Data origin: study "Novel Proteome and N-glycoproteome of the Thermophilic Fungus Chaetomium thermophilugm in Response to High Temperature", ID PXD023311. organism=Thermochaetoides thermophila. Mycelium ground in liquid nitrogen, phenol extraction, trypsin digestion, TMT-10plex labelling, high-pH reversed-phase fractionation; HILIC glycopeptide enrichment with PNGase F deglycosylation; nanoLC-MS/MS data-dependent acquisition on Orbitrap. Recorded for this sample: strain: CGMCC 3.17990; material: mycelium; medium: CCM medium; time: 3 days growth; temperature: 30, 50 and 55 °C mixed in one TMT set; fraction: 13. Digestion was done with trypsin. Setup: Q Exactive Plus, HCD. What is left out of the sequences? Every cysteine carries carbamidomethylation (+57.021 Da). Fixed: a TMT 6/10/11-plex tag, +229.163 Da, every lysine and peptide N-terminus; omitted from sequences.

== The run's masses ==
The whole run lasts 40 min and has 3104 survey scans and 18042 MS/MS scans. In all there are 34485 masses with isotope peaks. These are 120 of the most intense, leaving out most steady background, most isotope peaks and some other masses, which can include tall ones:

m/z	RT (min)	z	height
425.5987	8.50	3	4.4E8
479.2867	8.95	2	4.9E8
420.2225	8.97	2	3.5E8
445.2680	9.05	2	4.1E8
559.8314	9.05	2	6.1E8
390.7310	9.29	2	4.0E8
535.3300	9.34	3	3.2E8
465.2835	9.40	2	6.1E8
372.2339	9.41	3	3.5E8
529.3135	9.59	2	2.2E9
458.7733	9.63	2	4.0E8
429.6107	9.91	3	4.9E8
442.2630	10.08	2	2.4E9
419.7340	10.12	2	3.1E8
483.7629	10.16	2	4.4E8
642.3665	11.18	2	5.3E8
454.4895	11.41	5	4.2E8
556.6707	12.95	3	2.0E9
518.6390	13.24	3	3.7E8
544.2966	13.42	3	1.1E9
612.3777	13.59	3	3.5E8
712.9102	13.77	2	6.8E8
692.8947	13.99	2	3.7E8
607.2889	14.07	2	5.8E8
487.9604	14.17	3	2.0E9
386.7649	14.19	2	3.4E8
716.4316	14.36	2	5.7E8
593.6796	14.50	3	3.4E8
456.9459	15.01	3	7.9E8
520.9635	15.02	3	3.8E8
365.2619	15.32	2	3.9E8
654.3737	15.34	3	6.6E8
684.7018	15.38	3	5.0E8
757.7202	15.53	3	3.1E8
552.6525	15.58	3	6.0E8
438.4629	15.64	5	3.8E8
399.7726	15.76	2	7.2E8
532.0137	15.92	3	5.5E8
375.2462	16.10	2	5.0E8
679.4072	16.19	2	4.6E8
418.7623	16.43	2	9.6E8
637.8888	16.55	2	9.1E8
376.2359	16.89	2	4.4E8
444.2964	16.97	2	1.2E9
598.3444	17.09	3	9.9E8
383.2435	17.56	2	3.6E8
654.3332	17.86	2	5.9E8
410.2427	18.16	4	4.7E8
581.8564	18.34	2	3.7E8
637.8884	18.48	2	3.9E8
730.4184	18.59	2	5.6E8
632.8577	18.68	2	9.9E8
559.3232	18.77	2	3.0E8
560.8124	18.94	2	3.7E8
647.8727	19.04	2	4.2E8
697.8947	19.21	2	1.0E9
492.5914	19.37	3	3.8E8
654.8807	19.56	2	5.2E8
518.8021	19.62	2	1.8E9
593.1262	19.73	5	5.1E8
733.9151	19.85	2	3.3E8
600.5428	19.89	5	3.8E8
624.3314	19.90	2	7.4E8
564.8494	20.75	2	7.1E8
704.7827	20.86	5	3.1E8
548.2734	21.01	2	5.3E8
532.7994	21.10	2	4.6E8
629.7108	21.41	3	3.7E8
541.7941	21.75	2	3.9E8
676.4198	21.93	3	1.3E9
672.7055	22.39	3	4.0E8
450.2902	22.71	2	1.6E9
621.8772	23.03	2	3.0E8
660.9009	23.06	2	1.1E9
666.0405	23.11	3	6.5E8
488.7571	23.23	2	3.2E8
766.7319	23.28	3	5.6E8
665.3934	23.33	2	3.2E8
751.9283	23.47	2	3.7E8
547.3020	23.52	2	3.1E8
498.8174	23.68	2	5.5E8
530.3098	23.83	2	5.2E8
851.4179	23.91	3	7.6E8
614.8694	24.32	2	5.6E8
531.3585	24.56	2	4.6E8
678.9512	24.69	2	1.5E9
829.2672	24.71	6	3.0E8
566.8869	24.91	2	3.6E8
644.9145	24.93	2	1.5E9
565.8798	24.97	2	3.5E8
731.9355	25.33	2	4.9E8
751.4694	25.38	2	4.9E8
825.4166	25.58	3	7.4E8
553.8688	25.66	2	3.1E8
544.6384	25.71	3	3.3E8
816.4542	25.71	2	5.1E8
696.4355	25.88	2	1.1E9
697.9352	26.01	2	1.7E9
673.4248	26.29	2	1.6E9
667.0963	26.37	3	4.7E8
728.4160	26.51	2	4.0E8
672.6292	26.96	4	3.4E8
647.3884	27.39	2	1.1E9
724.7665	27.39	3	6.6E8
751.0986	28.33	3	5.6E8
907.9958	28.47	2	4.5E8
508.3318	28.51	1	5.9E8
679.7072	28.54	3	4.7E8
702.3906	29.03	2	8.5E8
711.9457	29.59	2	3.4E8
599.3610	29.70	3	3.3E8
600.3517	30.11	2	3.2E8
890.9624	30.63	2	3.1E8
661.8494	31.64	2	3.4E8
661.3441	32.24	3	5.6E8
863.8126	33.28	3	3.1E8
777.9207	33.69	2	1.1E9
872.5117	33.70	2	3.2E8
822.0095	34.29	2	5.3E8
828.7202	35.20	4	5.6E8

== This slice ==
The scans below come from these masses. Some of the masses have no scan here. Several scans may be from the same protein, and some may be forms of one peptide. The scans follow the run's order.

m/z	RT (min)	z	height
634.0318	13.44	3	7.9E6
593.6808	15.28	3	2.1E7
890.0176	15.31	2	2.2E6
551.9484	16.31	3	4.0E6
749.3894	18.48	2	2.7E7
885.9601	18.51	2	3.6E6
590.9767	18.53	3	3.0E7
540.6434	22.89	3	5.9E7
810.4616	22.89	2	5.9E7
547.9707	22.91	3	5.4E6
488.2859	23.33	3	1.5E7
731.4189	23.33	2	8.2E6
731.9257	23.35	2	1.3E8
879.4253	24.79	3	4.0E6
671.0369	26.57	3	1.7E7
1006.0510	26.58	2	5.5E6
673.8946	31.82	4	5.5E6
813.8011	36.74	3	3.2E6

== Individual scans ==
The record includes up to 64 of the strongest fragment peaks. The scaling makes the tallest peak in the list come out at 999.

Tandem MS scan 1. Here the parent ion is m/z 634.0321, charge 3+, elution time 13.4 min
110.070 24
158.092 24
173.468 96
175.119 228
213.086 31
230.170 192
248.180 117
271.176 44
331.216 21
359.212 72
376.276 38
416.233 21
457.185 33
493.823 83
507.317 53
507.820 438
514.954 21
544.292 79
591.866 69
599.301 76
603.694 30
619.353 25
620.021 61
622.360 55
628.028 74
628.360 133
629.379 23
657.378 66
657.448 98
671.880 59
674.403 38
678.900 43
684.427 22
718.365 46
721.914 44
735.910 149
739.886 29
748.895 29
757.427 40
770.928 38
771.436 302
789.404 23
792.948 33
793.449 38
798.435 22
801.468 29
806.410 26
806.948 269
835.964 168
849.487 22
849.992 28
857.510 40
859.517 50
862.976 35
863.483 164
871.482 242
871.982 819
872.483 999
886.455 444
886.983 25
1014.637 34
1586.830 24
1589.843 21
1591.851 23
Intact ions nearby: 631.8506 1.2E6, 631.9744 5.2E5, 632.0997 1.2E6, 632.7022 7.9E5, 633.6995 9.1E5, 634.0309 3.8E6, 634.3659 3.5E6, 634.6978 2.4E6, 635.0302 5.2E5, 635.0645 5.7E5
Fragment assignments: 175.119 = y1 +R | 718.365 = y6 | 789.404 = y7 +A | 886.455 = y8 +P | 622.360 = y9++ +K | 678.900 = y10++ +L | 359.212 = b1 +E | 416.233 = b2 +G | 544.292 = b3 +Q | 657.378 = b4 +L | 1014.637 = b5 +K | 507.820 = b5++ | 591.866 = b7++ +PA | 671.880 = b8++ +C | 735.910 = b9++ +Q | 806.948 = b11++ +AA | 863.483 = b12++ +L | 158.092 = y1-NH3 | 271.176 = y2-NH3 | 798.435 = b11-NH3++ | 331.216 = a1 | 629.379 = a4 | 628.028 = prec-H2O+++ | 628.360 = prec-NH3+++ | 457.185 = int. PACQ | 230.170 = cleaved tag
Proposed sequence: EGQLKPACQAALR
Confidence: very high, 99%
From: Mitochondrial Rho GTPase (CTHT_0043990, G0S8Z5, Chaetomium thermophilum)

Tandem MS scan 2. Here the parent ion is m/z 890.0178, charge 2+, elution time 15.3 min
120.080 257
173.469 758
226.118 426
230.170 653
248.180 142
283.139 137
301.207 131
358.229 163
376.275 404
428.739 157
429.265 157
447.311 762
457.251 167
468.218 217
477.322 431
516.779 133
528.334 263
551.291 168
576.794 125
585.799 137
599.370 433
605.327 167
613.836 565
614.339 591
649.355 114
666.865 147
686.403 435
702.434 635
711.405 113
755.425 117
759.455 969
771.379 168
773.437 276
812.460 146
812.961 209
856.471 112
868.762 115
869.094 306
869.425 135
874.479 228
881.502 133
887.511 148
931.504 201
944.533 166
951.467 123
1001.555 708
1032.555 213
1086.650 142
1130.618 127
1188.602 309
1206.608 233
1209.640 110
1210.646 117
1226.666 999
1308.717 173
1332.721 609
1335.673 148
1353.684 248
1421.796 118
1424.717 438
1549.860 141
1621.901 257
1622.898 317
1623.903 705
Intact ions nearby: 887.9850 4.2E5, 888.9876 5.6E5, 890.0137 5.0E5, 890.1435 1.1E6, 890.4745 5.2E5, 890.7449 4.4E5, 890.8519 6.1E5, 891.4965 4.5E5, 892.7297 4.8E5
Fragment assignments: 376.275 = y1 +K | 447.311 = y2 +A | 951.467 = y6 | 1308.717 = y7 +K | 1421.796 = y8 +I | 711.405 = y8++ | 358.229 = b1 +Q | 1086.650 = b5 | 1332.721 = b7 +MD | 666.865 = b7++ | 881.502 = prec-NH3++ | 230.170 = cleaved tag
Proposed sequence: QIKEEMDAK
Confidence: very high, 99%
From: Ribosomal protein L19 (CTHT_0047080, G0S9T3, Chaetomium thermophilum)

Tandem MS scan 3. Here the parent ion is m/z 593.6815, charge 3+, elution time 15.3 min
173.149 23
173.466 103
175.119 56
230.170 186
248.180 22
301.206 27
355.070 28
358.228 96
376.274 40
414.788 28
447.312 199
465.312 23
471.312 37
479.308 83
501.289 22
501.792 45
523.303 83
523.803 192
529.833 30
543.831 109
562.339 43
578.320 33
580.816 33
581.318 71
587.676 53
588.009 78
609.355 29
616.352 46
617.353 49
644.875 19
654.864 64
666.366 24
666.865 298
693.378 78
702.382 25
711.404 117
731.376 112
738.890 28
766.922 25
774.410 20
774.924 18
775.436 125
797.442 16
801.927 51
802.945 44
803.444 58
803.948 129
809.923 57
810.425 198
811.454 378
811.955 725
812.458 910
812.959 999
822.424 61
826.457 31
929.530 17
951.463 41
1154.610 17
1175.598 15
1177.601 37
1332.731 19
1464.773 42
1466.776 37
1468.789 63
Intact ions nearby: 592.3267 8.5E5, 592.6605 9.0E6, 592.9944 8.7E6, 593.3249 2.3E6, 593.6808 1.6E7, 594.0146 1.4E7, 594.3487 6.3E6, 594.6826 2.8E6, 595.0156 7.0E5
The same neutral mass as scan 2, in a different charge state and at about the same time. Shared peaks include that scan's b1, b7, b7++, y1, y2, y6 and y8++.
Fragment assignments: 376.274 = y1 +K | 447.312 = y2 +A | 562.339 = y3 +D | 693.378 = y4 +M | 822.424 = y5 +E | 951.463 = y6 +E | 654.864 = y7++ +K | 711.404 = y8++ +I | 358.228 = b1 +Q | 471.312 = b2 +I | 414.788 = b3++ +K | 479.308 = b4++ +E | 543.831 = b5++ +E | 609.355 = b6++ +M | 1332.731 = b7 +D | 666.865 = b7++ | 702.382 = b8++ +A | 587.676 = prec-H2O+++ | 588.009 = prec-NH3+++ | 616.352 = int. KEE | 230.170 = cleaved tag
Proposed sequence: QIKEEMDAK
Confidence: very high, 99%
From: Ribosomal protein L19 (CTHT_0047080, G0S9T3, Chaetomium thermophilum)

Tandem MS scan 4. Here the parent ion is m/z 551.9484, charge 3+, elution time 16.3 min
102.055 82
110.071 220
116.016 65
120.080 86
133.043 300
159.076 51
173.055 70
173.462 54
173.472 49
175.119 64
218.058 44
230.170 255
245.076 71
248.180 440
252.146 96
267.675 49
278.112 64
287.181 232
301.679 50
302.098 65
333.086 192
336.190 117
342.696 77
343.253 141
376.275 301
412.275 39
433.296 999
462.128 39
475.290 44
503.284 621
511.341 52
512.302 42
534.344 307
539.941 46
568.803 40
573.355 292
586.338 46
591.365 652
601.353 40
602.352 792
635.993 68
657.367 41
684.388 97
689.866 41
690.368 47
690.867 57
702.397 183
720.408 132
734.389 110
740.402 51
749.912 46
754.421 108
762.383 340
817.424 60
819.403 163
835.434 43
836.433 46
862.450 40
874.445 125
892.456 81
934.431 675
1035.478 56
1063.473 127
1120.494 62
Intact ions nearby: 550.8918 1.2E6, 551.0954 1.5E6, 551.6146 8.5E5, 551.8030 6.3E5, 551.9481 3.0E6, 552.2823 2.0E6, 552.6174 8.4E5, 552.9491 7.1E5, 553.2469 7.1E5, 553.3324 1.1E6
Fragment assignments: 376.275 = y1 +K | 433.296 = y2 +G | 534.344 = y3 +T | 267.675 = y3++ | 591.365 = y4 +G | 720.408 = y5 +E | 835.434 = y6 +D | 892.456 = y7 +G | 343.253 = b1 +I | 503.284 = b2 +C | 602.352 = b3 +V | 762.383 = b4 +C | 819.403 = b5 +G | 934.431 = b6 +D | 1063.473 = b7 +E | 1120.494 = b8 +G | 573.355 = y4-H2O | 287.181 = y4-H2O++ | 702.397 = y5-H2O | 817.424 = y6-H2O | 874.445 = y7-H2O | 475.290 = a2 | 734.389 = a4 | 1035.478 = a7 | 159.076 = int. GT | 173.055 = int. GD | 218.058 = int. CG | 245.076 = int. DE | 302.098 = int. GDE | 333.086 = int. CGD | 462.128 = int. CGDE | 102.055 = imm(E) | 133.043 = imm(C(cam)) | 230.170 = cleaved tag | 836.433 = y6 M+1
Proposed sequence: ICVCGDEGTGK
Confidence: very high, 99%
From: Mitochondrial Rho GTPase (CTHT_0043990, G0S8Z5, Chaetomium thermophilum)

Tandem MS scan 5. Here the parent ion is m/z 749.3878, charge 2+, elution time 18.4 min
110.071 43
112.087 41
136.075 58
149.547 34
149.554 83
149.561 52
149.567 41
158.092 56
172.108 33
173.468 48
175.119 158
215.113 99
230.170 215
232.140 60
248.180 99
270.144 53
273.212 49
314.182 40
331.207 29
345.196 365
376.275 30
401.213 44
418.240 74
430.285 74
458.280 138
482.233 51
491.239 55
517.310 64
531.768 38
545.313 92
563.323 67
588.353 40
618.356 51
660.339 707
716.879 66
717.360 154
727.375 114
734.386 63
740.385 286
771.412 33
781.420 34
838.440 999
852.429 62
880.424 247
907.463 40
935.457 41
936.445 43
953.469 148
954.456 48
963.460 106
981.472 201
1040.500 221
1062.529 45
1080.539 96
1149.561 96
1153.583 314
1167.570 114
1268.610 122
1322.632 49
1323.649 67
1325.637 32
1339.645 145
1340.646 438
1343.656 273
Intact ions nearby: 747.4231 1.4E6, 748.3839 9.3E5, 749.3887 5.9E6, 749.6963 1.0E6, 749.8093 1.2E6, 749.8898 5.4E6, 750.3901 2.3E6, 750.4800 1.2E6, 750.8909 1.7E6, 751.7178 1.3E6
Fragment assignments: 175.119 = y1 +R | 232.140 = y2 +G | 331.207 = y3 +V | 418.240 = y4 +S | 517.310 = y5 +V | 618.356 = y6 +T | 781.420 = y7 +Y | 838.440 = y8 +G | 953.469 = y9 +N(+0.98) | 1040.500 = y10 +S | 1153.583 = y11 +L | 345.196 = b1 +D | 458.280 = b2 +L | 545.313 = b3 +S | 660.339 = b4 +N(+0.98) | 717.360 = b5 +G | 880.424 = b6 +Y | 981.472 = b7 +T | 1080.539 = b8 +V | 1167.570 = b9 +S | 1323.649 = b11 +VG | 158.092 = y1-NH3 | 215.113 = y2-NH3 | 314.182 = y3-NH3 | 401.213 = y4-NH3 | 935.457 = y9-H2O | 936.445 = y9-NH3 | 963.460 = b7-H2O | 1062.529 = b8-H2O | 1149.561 = b9-H2O | 430.285 = a2 | 852.429 = a6 | 740.385 = prec-H2O++ | 112.087 = imm(R-NH3) | 136.075 = imm(Y) | 230.170 = cleaved tag
Proposed sequence: DLSN(+0.98)GYTVSVGR
Confidence: very high, 99%
From: Aspartate-semialdehyde dehydrogenase (CTHT_0014710, G0S1T1, Chaetomium thermophilum)

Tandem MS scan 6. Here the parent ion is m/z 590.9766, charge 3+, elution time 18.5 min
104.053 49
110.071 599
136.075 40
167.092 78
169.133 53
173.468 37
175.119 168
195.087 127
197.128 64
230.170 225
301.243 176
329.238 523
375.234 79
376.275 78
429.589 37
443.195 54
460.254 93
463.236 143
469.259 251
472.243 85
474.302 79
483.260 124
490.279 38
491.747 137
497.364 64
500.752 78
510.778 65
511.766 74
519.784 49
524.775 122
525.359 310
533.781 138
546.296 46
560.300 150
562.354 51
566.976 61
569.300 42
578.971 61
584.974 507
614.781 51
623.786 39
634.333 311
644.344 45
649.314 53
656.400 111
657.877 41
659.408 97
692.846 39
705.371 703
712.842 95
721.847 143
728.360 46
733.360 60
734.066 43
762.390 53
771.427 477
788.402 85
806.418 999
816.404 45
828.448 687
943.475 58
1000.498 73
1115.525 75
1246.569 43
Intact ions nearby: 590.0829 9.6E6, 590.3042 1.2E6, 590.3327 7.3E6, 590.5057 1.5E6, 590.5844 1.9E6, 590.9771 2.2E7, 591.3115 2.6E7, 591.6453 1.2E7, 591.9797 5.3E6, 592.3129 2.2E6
Fragment assignments: 175.119 = y1 +R | 375.234 = y3 +SL | 474.302 = y4 +V | 634.333 = y5 +C | 705.371 = y6 +A | 806.418 = y7 +T | 943.475 = y8 +H | 472.243 = y8++ | 1000.498 = y9 +G | 500.752 = y9++ | 1115.525 = y10 +D | 1246.569 = y11 +M | 623.786 = y11++ | 721.847 = y13++ +PV | 329.238 = b1 +V | 525.359 = b3 +PV | 656.400 = b4 +M | 771.427 = b5 +D | 828.448 = b6 +G | 483.260 = b7++ +H | 533.781 = b8++ +T | 569.300 = b9++ +A | 649.314 = b10++ +C | 788.402 = y7-H2O | 463.236 = y8-H2O++ | 491.747 = y9-H2O++ | 614.781 = y11-H2O++ | 712.842 = y13-H2O++ | 524.775 = b8-H2O++ | 733.360 = b12-H2O++ | 301.243 = a1 | 497.364 = a3 | 584.974 = prec-H2O+++ | 167.092 = int. GH-CO | 169.133 = int. PV-CO | 195.087 = int. GH | 197.128 = int. PV | 443.195 = int. PVMD | 104.053 = imm(M) | 110.071 = imm(H) | 230.170 = cleaved tag
Proposed sequence: VPVMDGHTACVSLR
Confidence: very high, 99%
From: Aspartate-semialdehyde dehydrogenase (CTHT_0014710, G0S1T1, Chaetomium thermophilum)

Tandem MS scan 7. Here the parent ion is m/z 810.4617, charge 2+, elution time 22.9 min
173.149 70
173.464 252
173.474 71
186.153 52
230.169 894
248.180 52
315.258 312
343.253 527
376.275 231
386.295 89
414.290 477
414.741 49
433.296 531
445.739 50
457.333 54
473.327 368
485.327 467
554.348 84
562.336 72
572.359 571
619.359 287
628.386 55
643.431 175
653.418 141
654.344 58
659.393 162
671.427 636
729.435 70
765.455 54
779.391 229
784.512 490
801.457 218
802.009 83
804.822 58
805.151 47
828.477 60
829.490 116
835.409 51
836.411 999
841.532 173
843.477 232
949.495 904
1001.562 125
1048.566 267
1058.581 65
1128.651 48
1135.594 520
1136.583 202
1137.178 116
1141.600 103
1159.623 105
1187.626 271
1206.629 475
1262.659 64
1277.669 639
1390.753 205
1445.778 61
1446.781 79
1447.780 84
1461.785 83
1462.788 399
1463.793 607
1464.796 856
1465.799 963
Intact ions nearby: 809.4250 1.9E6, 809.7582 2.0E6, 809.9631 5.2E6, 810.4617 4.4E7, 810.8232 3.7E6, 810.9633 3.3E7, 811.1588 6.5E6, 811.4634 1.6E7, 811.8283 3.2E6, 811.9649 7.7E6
Fragment assignments: 376.275 = y1 +K | 433.296 = y2 +G | 562.336 = y3 +E | 619.359 = y4 +G | 779.391 = y5 +C | 836.411 = y6 +G | 949.495 = y7 +L | 1048.566 = y8 +V | 1135.594 = y9 +S | 1206.629 = y10 +A | 1277.669 = y11 +A | 343.253 = b1 +L | 414.290 = b2 +A | 485.327 = b3 +A | 572.359 = b4 +S | 671.427 = b5 +V | 784.512 = b6 +L | 841.532 = b7 +G | 1001.562 = b8 +C | 1058.581 = b9 +G | 1187.626 = b10 +E | 554.348 = b4-H2O | 653.418 = b5-H2O | 315.258 = a1 | 386.295 = a2 | 457.333 = a3 | 643.431 = a5 | 1159.623 = a10 | 801.457 = prec-H2O++ | 230.169 = cleaved tag
Proposed sequence: LAASVLGCGEGK
Confidence: very high, 99%
From: Ribosomal protein L19 (CTHT_0047080, G0S9T3, Chaetomium thermophilum)

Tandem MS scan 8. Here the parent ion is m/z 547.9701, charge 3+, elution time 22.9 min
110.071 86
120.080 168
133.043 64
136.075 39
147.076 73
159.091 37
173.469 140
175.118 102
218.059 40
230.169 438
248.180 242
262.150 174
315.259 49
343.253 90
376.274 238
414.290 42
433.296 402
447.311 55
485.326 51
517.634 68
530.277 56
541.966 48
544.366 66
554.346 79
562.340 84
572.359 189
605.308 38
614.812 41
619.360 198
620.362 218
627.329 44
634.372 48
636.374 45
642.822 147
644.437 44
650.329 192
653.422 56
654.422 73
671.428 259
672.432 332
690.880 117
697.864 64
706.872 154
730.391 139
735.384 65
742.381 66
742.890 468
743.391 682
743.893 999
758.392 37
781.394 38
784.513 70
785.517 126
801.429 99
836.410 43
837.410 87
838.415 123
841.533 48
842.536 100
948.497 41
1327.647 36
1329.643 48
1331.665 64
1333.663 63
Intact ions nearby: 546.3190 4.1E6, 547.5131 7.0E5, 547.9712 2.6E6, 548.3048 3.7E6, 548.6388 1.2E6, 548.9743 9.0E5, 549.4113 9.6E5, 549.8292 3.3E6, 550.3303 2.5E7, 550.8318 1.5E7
Against scan 7, the neutral mass is about 21.98 Da heavier. The peaks in common include that scan's b2, b3, b4, b5, b6, b7, y1 and y2.
Fragment assignments: 376.274 = y1 +K | 433.296 = y2 +G | 614.812 = y10++ | 650.329 = y11++ +A | 343.253 = b1 +L | 414.290 = b2 +A | 485.326 = b3 +A | 572.359 = b4 +S | 671.428 = b5 +V | 784.513 = b6 +L | 841.533 = b7 +G | 554.346 = b4-H2O | 653.422 = b5-H2O | 315.259 = a1 | 544.366 = a4 | 541.966 = prec-H2O+++ | 133.043 = imm(C(cam)) | 230.169 = cleaved tag
Proposed sequence: LAASVLGCGEGK, carrying a sodium ion in place of a proton (+21.982 Da) at an undetermined site
Confidence: high, 90%
From: Ribosomal protein L19 (CTHT_0047080, G0S9T3, Chaetomium thermophilum)

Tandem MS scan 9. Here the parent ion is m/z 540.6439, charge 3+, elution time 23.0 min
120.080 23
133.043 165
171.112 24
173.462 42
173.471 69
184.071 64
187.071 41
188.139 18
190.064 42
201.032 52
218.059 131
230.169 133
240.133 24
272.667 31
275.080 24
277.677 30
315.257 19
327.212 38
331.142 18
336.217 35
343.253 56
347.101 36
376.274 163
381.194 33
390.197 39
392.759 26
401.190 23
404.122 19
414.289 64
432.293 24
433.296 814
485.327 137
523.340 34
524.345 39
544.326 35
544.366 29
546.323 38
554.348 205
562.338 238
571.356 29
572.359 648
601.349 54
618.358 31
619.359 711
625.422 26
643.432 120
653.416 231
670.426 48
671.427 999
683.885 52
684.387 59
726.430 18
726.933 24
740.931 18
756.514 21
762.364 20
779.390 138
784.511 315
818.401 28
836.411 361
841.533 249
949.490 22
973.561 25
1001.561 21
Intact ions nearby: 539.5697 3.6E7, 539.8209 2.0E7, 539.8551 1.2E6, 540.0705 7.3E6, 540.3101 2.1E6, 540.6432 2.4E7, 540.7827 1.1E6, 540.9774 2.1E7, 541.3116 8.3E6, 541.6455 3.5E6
Same neutral mass as scan 7, in a different charge state and at about the same time. The peaks in common include scan 7's b8, y1, y2, y3, y4, y5, y6 and y7.
Fragment assignments: 376.274 = y1 +K | 433.296 = y2 +G | 562.338 = y3 +E | 619.359 = y4 +G | 779.390 = y5 +C | 390.197 = y5++ | 836.411 = y6 +G | 949.490 = y7 +L | 343.253 = b1 +L | 414.289 = b2 +A | 485.327 = b3 +A | 572.359 = b4 +S | 671.427 = b5 +V | 784.511 = b6 +L | 841.533 = b7 +G | 1001.561 = b8 +C | 544.326 = y3-H2O | 272.667 = y3-H2O++ | 601.349 = y4-H2O | 762.364 = y5-NH3 | 381.194 = y5-H2O++ | 818.401 = y6-H2O | 554.348 = b4-H2O | 653.416 = b5-H2O | 315.257 = a1 | 544.366 = a4 | 643.432 = a5 | 756.514 = a6 | 973.561 = a8 | 171.112 = int. LG | 187.071 = int. GE | 190.064 = int. GC-CO | 218.059 = int. GC | 275.080 = int. GCG | 331.142 = int. LGC | 347.101 = int. CGE | 404.122 = int. GCGE | 133.043 = imm(C(cam)) | 230.169 = cleaved tag
Proposed sequence: LAASVLGCGEGK
Confidence: very high, 99%
From: Ribosomal protein L19 (CTHT_0047080, G0S9T3, Chaetomium thermophilum)

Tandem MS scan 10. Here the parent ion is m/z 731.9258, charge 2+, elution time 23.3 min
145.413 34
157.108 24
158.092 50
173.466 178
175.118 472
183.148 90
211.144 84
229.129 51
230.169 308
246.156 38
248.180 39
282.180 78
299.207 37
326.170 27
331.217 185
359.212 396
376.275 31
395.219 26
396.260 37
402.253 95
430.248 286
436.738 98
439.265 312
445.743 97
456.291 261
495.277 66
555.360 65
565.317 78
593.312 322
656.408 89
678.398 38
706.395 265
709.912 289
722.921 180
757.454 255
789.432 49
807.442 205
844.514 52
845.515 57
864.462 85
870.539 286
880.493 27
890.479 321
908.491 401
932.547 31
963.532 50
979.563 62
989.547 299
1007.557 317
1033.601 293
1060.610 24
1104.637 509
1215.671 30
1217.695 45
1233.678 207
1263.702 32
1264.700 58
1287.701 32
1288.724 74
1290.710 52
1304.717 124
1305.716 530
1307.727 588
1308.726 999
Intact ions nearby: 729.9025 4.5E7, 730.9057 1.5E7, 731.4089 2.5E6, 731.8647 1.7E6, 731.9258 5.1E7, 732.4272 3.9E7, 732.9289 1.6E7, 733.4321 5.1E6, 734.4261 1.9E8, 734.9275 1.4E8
Fragment assignments: 175.118 = y1 +R | 246.156 = y2 +A | 456.291 = y4 +PL | 555.360 = y5 +V | 656.408 = y6 +T | 757.454 = y7 +T | 870.539 = y8 +L | 1033.601 = y9 +Y | 1104.637 = y10 +A | 359.212 = b1 +E | 430.248 = b2 +A | 593.312 = b3 +Y | 706.395 = b4 +L | 807.442 = b5 +T | 908.491 = b6 +T | 1007.557 = b7 +V | 1217.695 = b9 +PL | 1288.724 = b10 +A | 157.108 = y1-H2O | 158.092 = y1-NH3 | 229.129 = y2-NH3 | 439.265 = y4-NH3 | 789.432 = b5-H2O | 890.479 = b6-H2O | 989.547 = b7-H2O | 331.217 = a1 | 402.253 = a2 | 565.317 = a3 | 678.398 = a4 | 880.493 = a6 | 979.563 = a7 | 722.921 = prec-H2O++ | 183.148 = int. PL-CO | 211.144 = int. PL | 282.180 = int. PLA | 230.169 = cleaved tag
Proposed sequence: EAYLTTVPLAR
Confidence: very high, 99%
From: N-acetyltransferase-like protein (CTHT_0036120, G0S7A1, Chaetomium thermophilum)

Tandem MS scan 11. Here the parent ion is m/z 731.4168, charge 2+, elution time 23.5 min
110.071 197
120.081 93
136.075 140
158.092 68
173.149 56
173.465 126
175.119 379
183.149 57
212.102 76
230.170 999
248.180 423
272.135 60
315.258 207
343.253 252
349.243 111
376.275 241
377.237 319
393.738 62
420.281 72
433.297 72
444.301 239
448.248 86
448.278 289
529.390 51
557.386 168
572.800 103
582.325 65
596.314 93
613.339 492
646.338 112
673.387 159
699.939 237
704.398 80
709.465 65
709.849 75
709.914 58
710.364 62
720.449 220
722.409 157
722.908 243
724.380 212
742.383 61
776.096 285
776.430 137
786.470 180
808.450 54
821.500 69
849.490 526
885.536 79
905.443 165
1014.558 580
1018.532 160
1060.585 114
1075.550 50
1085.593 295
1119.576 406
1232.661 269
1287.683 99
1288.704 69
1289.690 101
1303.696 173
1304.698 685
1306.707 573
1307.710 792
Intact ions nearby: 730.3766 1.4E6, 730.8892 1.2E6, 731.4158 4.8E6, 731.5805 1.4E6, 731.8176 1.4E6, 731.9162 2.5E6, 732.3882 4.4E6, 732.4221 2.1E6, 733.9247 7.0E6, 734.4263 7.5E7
Fragment assignments: 175.119 = y1 +R | 448.248 = y4 +SSV | 1014.558 = y9 | 1085.593 = y10 +A | 377.237 = b1 +F | 448.278 = b2 +A | 673.387 = b4 +PQ | 786.470 = b5 +L | 885.536 = b6 +V | 158.092 = y1-NH3 | 349.243 = a1 | 420.281 = a2 | 722.409 = prec-H2O++ | 722.908 = prec-NH3++ | 120.081 = imm(F) | 230.170 = cleaved tag
Proposed sequence: FAPQLVESSVR
Confidence: high, 90%
From: Uncharacterized protein (CTHT_0000940, G0RYX7, Chaetomium thermophilum)
Probably mixed in: LTIYEPNLNR, charge 2, m/z 731.42; its peaks: 444.301 = b2 | 557.386 = b3 | 613.339 = y5 | 720.449 = b4 | 742.383 = y6 | 849.490 = b5 | 905.443 = y7 | 1018.532 = y8 | 1060.585 = b7 | 1119.576 = y9

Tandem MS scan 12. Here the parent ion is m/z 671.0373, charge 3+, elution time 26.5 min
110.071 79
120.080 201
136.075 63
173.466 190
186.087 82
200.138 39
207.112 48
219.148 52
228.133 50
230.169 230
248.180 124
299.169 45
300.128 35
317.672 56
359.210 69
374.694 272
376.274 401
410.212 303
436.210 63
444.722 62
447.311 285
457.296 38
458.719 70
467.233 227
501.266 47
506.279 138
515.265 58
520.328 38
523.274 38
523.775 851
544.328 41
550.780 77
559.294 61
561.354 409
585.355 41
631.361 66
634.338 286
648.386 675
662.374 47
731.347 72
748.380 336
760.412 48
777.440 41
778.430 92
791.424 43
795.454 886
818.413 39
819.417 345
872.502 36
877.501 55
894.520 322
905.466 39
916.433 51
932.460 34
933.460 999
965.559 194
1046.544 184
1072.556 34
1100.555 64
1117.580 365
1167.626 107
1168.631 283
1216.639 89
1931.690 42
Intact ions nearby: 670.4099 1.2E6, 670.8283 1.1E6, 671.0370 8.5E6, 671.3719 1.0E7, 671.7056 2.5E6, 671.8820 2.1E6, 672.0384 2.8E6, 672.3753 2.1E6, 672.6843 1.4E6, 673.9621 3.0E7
Fragment assignments: 376.274 = y1 +K | 447.311 = y2 +A | 561.354 = y3 +N | 648.386 = y4 +S | 795.454 = y5 +F | 894.520 = y6 +V | 965.559 = y7 +A | 359.210 = b1 +E | 506.279 = b2 +F | 634.338 = b3 +Q | 748.380 = b4 +N | 819.417 = b5 +A | 933.460 = b6 +N | 1046.544 = b7 +L | 1117.580 = b8 +A | 1216.639 = b9 +V | 544.328 = y3-NH3 | 631.361 = y4-NH3 | 777.440 = y5-H2O | 778.430 = y5-NH3 | 877.501 = y6-NH3 | 731.347 = b4-NH3 | 916.433 = b6-NH3 | 1100.555 = b8-NH3 | 791.424 = a5 | 905.466 = a6 | 186.087 = int. NA | 200.138 = int. NL-CO | 228.133 = int. NL | 299.169 = int. ANL | 300.128 = int. NAN | 120.080 = imm(F) | 230.169 = cleaved tag
Proposed sequence: EFQNANLAVFSNAK
Confidence: very high, 99%
From: Aspartate-semialdehyde dehydrogenase (CTHT_0014710, G0S1T1, Chaetomium thermophilum)

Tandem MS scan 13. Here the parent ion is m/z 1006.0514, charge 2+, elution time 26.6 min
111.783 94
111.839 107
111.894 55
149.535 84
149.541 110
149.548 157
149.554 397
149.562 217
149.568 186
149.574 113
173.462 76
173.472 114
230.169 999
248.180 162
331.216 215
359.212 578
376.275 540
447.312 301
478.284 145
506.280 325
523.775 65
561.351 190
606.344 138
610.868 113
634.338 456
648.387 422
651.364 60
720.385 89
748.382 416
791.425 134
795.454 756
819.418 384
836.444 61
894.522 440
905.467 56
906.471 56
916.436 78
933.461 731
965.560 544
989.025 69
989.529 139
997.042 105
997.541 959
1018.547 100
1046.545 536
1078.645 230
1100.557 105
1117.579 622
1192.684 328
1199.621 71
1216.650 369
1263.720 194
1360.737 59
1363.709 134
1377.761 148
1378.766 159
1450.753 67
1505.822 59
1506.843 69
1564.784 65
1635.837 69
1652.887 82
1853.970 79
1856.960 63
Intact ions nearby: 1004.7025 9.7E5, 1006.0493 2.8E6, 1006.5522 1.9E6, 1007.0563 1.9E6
The same neutral mass as scan 12, at another charge and at about the same time. Recurring here: scan 12's b9, y1, y2, y3, y4, y5, y6 and y7.
Fragment assignments: 376.275 = y1 +K | 447.312 = y2 +A | 561.351 = y3 +N | 648.387 = y4 +S | 795.454 = y5 +F | 894.522 = y6 +V | 965.560 = y7 +A | 1078.645 = y8 +L | 1192.684 = y9 +N | 1263.720 = y10 +A | 1377.761 = y11 +N | 1505.822 = y12 +Q | 1652.887 = y13 +F | 359.212 = b1 +E | 506.280 = b2 +F | 634.338 = b3 +Q | 748.382 = b4 +N | 819.418 = b5 +A | 933.461 = b6 +N | 1046.545 = b7 +L | 1117.579 = b8 +A | 1216.650 = b9 +V | 1363.709 = b10 +F | 1450.753 = b11 +S | 1564.784 = b12 +N | 1635.837 = b13 +A | 1360.737 = y11-NH3 | 916.436 = b6-NH3 | 1100.557 = b8-NH3 | 1199.621 = b9-NH3 | 331.216 = a1 | 478.284 = a2 | 606.344 = a3 | 720.385 = a4 | 791.425 = a5 | 905.467 = a6 | 1018.547 = a7 | 997.042 = prec-H2O++ | 997.541 = prec-NH3++ | 230.169 = cleaved tag | 906.471 = a6 M+1 | 1378.766 = y11 M+1
Proposed sequence: EFQNANLAVFSNAK
Confidence: very high, 99%
From: Aspartate-semialdehyde dehydrogenase (CTHT_0014710, G0S1T1, Chaetomium thermophilum)

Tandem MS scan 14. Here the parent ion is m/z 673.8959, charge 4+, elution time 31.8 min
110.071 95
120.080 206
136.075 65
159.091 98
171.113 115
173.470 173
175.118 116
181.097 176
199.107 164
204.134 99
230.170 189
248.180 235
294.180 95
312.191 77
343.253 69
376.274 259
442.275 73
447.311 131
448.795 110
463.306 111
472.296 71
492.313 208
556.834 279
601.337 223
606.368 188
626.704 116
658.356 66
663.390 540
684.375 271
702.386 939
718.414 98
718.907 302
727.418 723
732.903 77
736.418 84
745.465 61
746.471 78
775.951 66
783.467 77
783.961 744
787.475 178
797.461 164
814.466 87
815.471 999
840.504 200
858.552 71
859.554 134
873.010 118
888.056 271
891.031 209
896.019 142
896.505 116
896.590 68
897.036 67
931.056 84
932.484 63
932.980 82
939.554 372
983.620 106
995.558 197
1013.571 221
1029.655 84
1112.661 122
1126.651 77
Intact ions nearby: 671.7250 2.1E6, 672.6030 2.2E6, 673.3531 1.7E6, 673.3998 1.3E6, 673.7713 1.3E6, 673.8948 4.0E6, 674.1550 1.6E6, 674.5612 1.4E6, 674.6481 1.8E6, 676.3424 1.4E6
Fragment assignments: 175.118 = y1 +R | 442.275 = y4 +PAV | 896.590 = y6 +PK | 448.795 = y6++ | 983.620 = y7 +S | 492.313 = y7++ | 1112.661 = y8 +E | 556.834 = y8++ | 606.368 = y9++ +V | 663.390 = y10++ +N | 727.418 = y11++ +Q | 783.961 = y12++ +L | 840.504 = y13++ +I | 891.031 = y14++ +T | 939.554 = y15++ +P | 626.704 = y15+++ | 343.253 = b1 +L | 472.296 = b2 +E | 601.337 = b3 +E | 702.386 = b4 +T | 815.471 = b5 +L | 1013.571 = b7 +PT | 1126.651 = b8 +I | 718.414 = y11-H2O++ | 718.907 = y11-NH3++ | 684.375 = b4-H2O | 797.461 = b5-H2O | 995.558 = b7-H2O | 787.475 = a5 | 171.113 = int. AV | 181.097 = int. PT-H2O | 199.107 = int. PT | 294.180 = int. TLP-H2O | 312.191 = int. TLP | 230.170 = cleaved tag
Proposed sequence: LEETLPTILQNVESPKPAVR
Confidence: very high, 99%
From: Ribosomal protein L19 (CTHT_0047080, G0S9T3, Chaetomium thermophilum)

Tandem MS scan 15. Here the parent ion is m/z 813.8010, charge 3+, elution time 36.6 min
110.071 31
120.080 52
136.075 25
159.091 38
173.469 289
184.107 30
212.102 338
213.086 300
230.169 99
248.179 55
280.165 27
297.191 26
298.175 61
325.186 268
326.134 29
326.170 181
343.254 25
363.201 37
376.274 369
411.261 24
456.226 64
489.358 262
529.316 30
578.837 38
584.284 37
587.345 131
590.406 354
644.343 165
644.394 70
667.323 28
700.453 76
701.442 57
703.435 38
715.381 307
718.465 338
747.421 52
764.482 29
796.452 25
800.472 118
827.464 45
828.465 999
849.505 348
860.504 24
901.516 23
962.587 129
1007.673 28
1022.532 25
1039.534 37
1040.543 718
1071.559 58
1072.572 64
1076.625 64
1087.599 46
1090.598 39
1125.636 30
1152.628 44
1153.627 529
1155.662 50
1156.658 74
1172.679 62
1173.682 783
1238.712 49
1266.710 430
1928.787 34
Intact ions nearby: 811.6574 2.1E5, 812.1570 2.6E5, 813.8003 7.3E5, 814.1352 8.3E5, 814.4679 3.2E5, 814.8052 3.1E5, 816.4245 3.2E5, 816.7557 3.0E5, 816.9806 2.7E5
Fragment assignments: 376.274 = y1 +K | 489.358 = y2 +L | 590.406 = y3 +T | 718.465 = y4 +Q | 849.505 = y5 +M | 962.587 = y6 +L | 1076.625 = y7 +N | 1173.682 = y8 +P | 587.345 = y8++ | 343.254 = b1 +L | 529.316 = b3 +GE | 644.343 = b4 +D | 715.381 = b5 +A | 828.465 = b6 +L | 1040.543 = b8 +PD | 1153.627 = b9 +L | 1266.710 = b10 +I | 700.453 = y4-H2O | 701.442 = y4-NH3 | 1155.662 = y8-H2O | 1156.658 = y8-NH3 | 578.837 = y8-NH3++ | 1022.532 = b8-H2O | 800.472 = a6 | 1125.636 = a9 | 1238.712 = a10 | 184.107 = int. PN-CO | 212.102 = int. PN | 213.086 = int. PD | 325.186 = int. IPN | 326.170 = int. LPD | 456.226 = int. PNLM | 584.284 = int. PNLMQ | 230.169 = cleaved tag
Proposed sequence: LGEDALPDLIPNLMQTLK
Confidence: very high, 99%
From: Ribosomal protein L19 (CTHT_0047080, G0S9T3, Chaetomium thermophilum)

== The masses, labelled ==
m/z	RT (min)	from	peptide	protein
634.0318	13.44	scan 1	EGQLKPACQAALR	Mitochondrial Rho GTPase (G0S8Z5)
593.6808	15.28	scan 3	QIKEEMDAK	Ribosomal protein L19 (G0S9T3)
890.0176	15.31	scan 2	QIKEEMDAK	Ribosomal protein L19 (G0S9T3)
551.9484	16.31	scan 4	ICVCGDEGTGK	Mitochondrial Rho GTPase (G0S8Z5)
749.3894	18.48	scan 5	DLSN(+0.98)GYTVSVGR	Aspartate-semialdehyde dehydrogenase (G0S1T1)
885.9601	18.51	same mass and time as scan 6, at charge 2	VPVMDGHTACVSLR	Aspartate-semialdehyde dehydrogenase (G0S1T1)
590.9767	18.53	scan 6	VPVMDGHTACVSLR	Aspartate-semialdehyde dehydrogenase (G0S1T1)
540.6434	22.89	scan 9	LAASVLGCGEGK	Ribosomal protein L19 (G0S9T3)
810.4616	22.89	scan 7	LAASVLGCGEGK	Ribosomal protein L19 (G0S9T3)
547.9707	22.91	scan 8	LAASVLGCGEGK with a sodium ion in place of a proton (+21.982 Da) (unlocalised)	Ribosomal protein L19 (G0S9T3)
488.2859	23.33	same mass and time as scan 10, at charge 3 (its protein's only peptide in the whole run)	EAYLTTVPLAR	N-acetyltransferase-like protein (G0S7A1) (rests on one peptide)
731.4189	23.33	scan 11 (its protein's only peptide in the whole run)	FAPQLVESSVR	Uncharacterized protein (G0RYX7) (rests on one peptide)
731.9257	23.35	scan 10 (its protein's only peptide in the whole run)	EAYLTTVPLAR	N-acetyltransferase-like protein (G0S7A1) (rests on one peptide)
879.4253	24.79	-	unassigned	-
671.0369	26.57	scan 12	EFQNANLAVFSNAK	Aspartate-semialdehyde dehydrogenase (G0S1T1)
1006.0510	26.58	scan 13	EFQNANLAVFSNAK	Aspartate-semialdehyde dehydrogenase (G0S1T1)
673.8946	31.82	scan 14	LEETLPTILQNVESPKPAVR	Ribosomal protein L19 (G0S9T3)
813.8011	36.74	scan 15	LGEDALPDLIPNLMQTLK	Ribosomal protein L19 (G0S9T3)

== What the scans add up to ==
- Scans 1 and 4: 2 peptides of Mitochondrial Rho GTPase (CTHT_0043990, G0S8Z5, Chaetomium thermophilum). These scans cover residues 8-18 and 181-193 of its 629 residues.
- Scans 2, 3, 7, 8, 9, 14 and 15: 4 peptides of Ribosomal protein L19 (CTHT_0047080, G0S9T3, Chaetomium thermophilum). These scans cover residues 1669-1686, 1713-1732, 2716-2727 and 2860-2868 of its 2898 residues.
- Scans 5, 6, 12 and 13: 3 peptides of Aspartate-semialdehyde dehydrogenase (CTHT_0014710, G0S1T1, Chaetomium thermophilum). These scans cover residues 98-111, 245-258 and 310-321 of its 362 residues.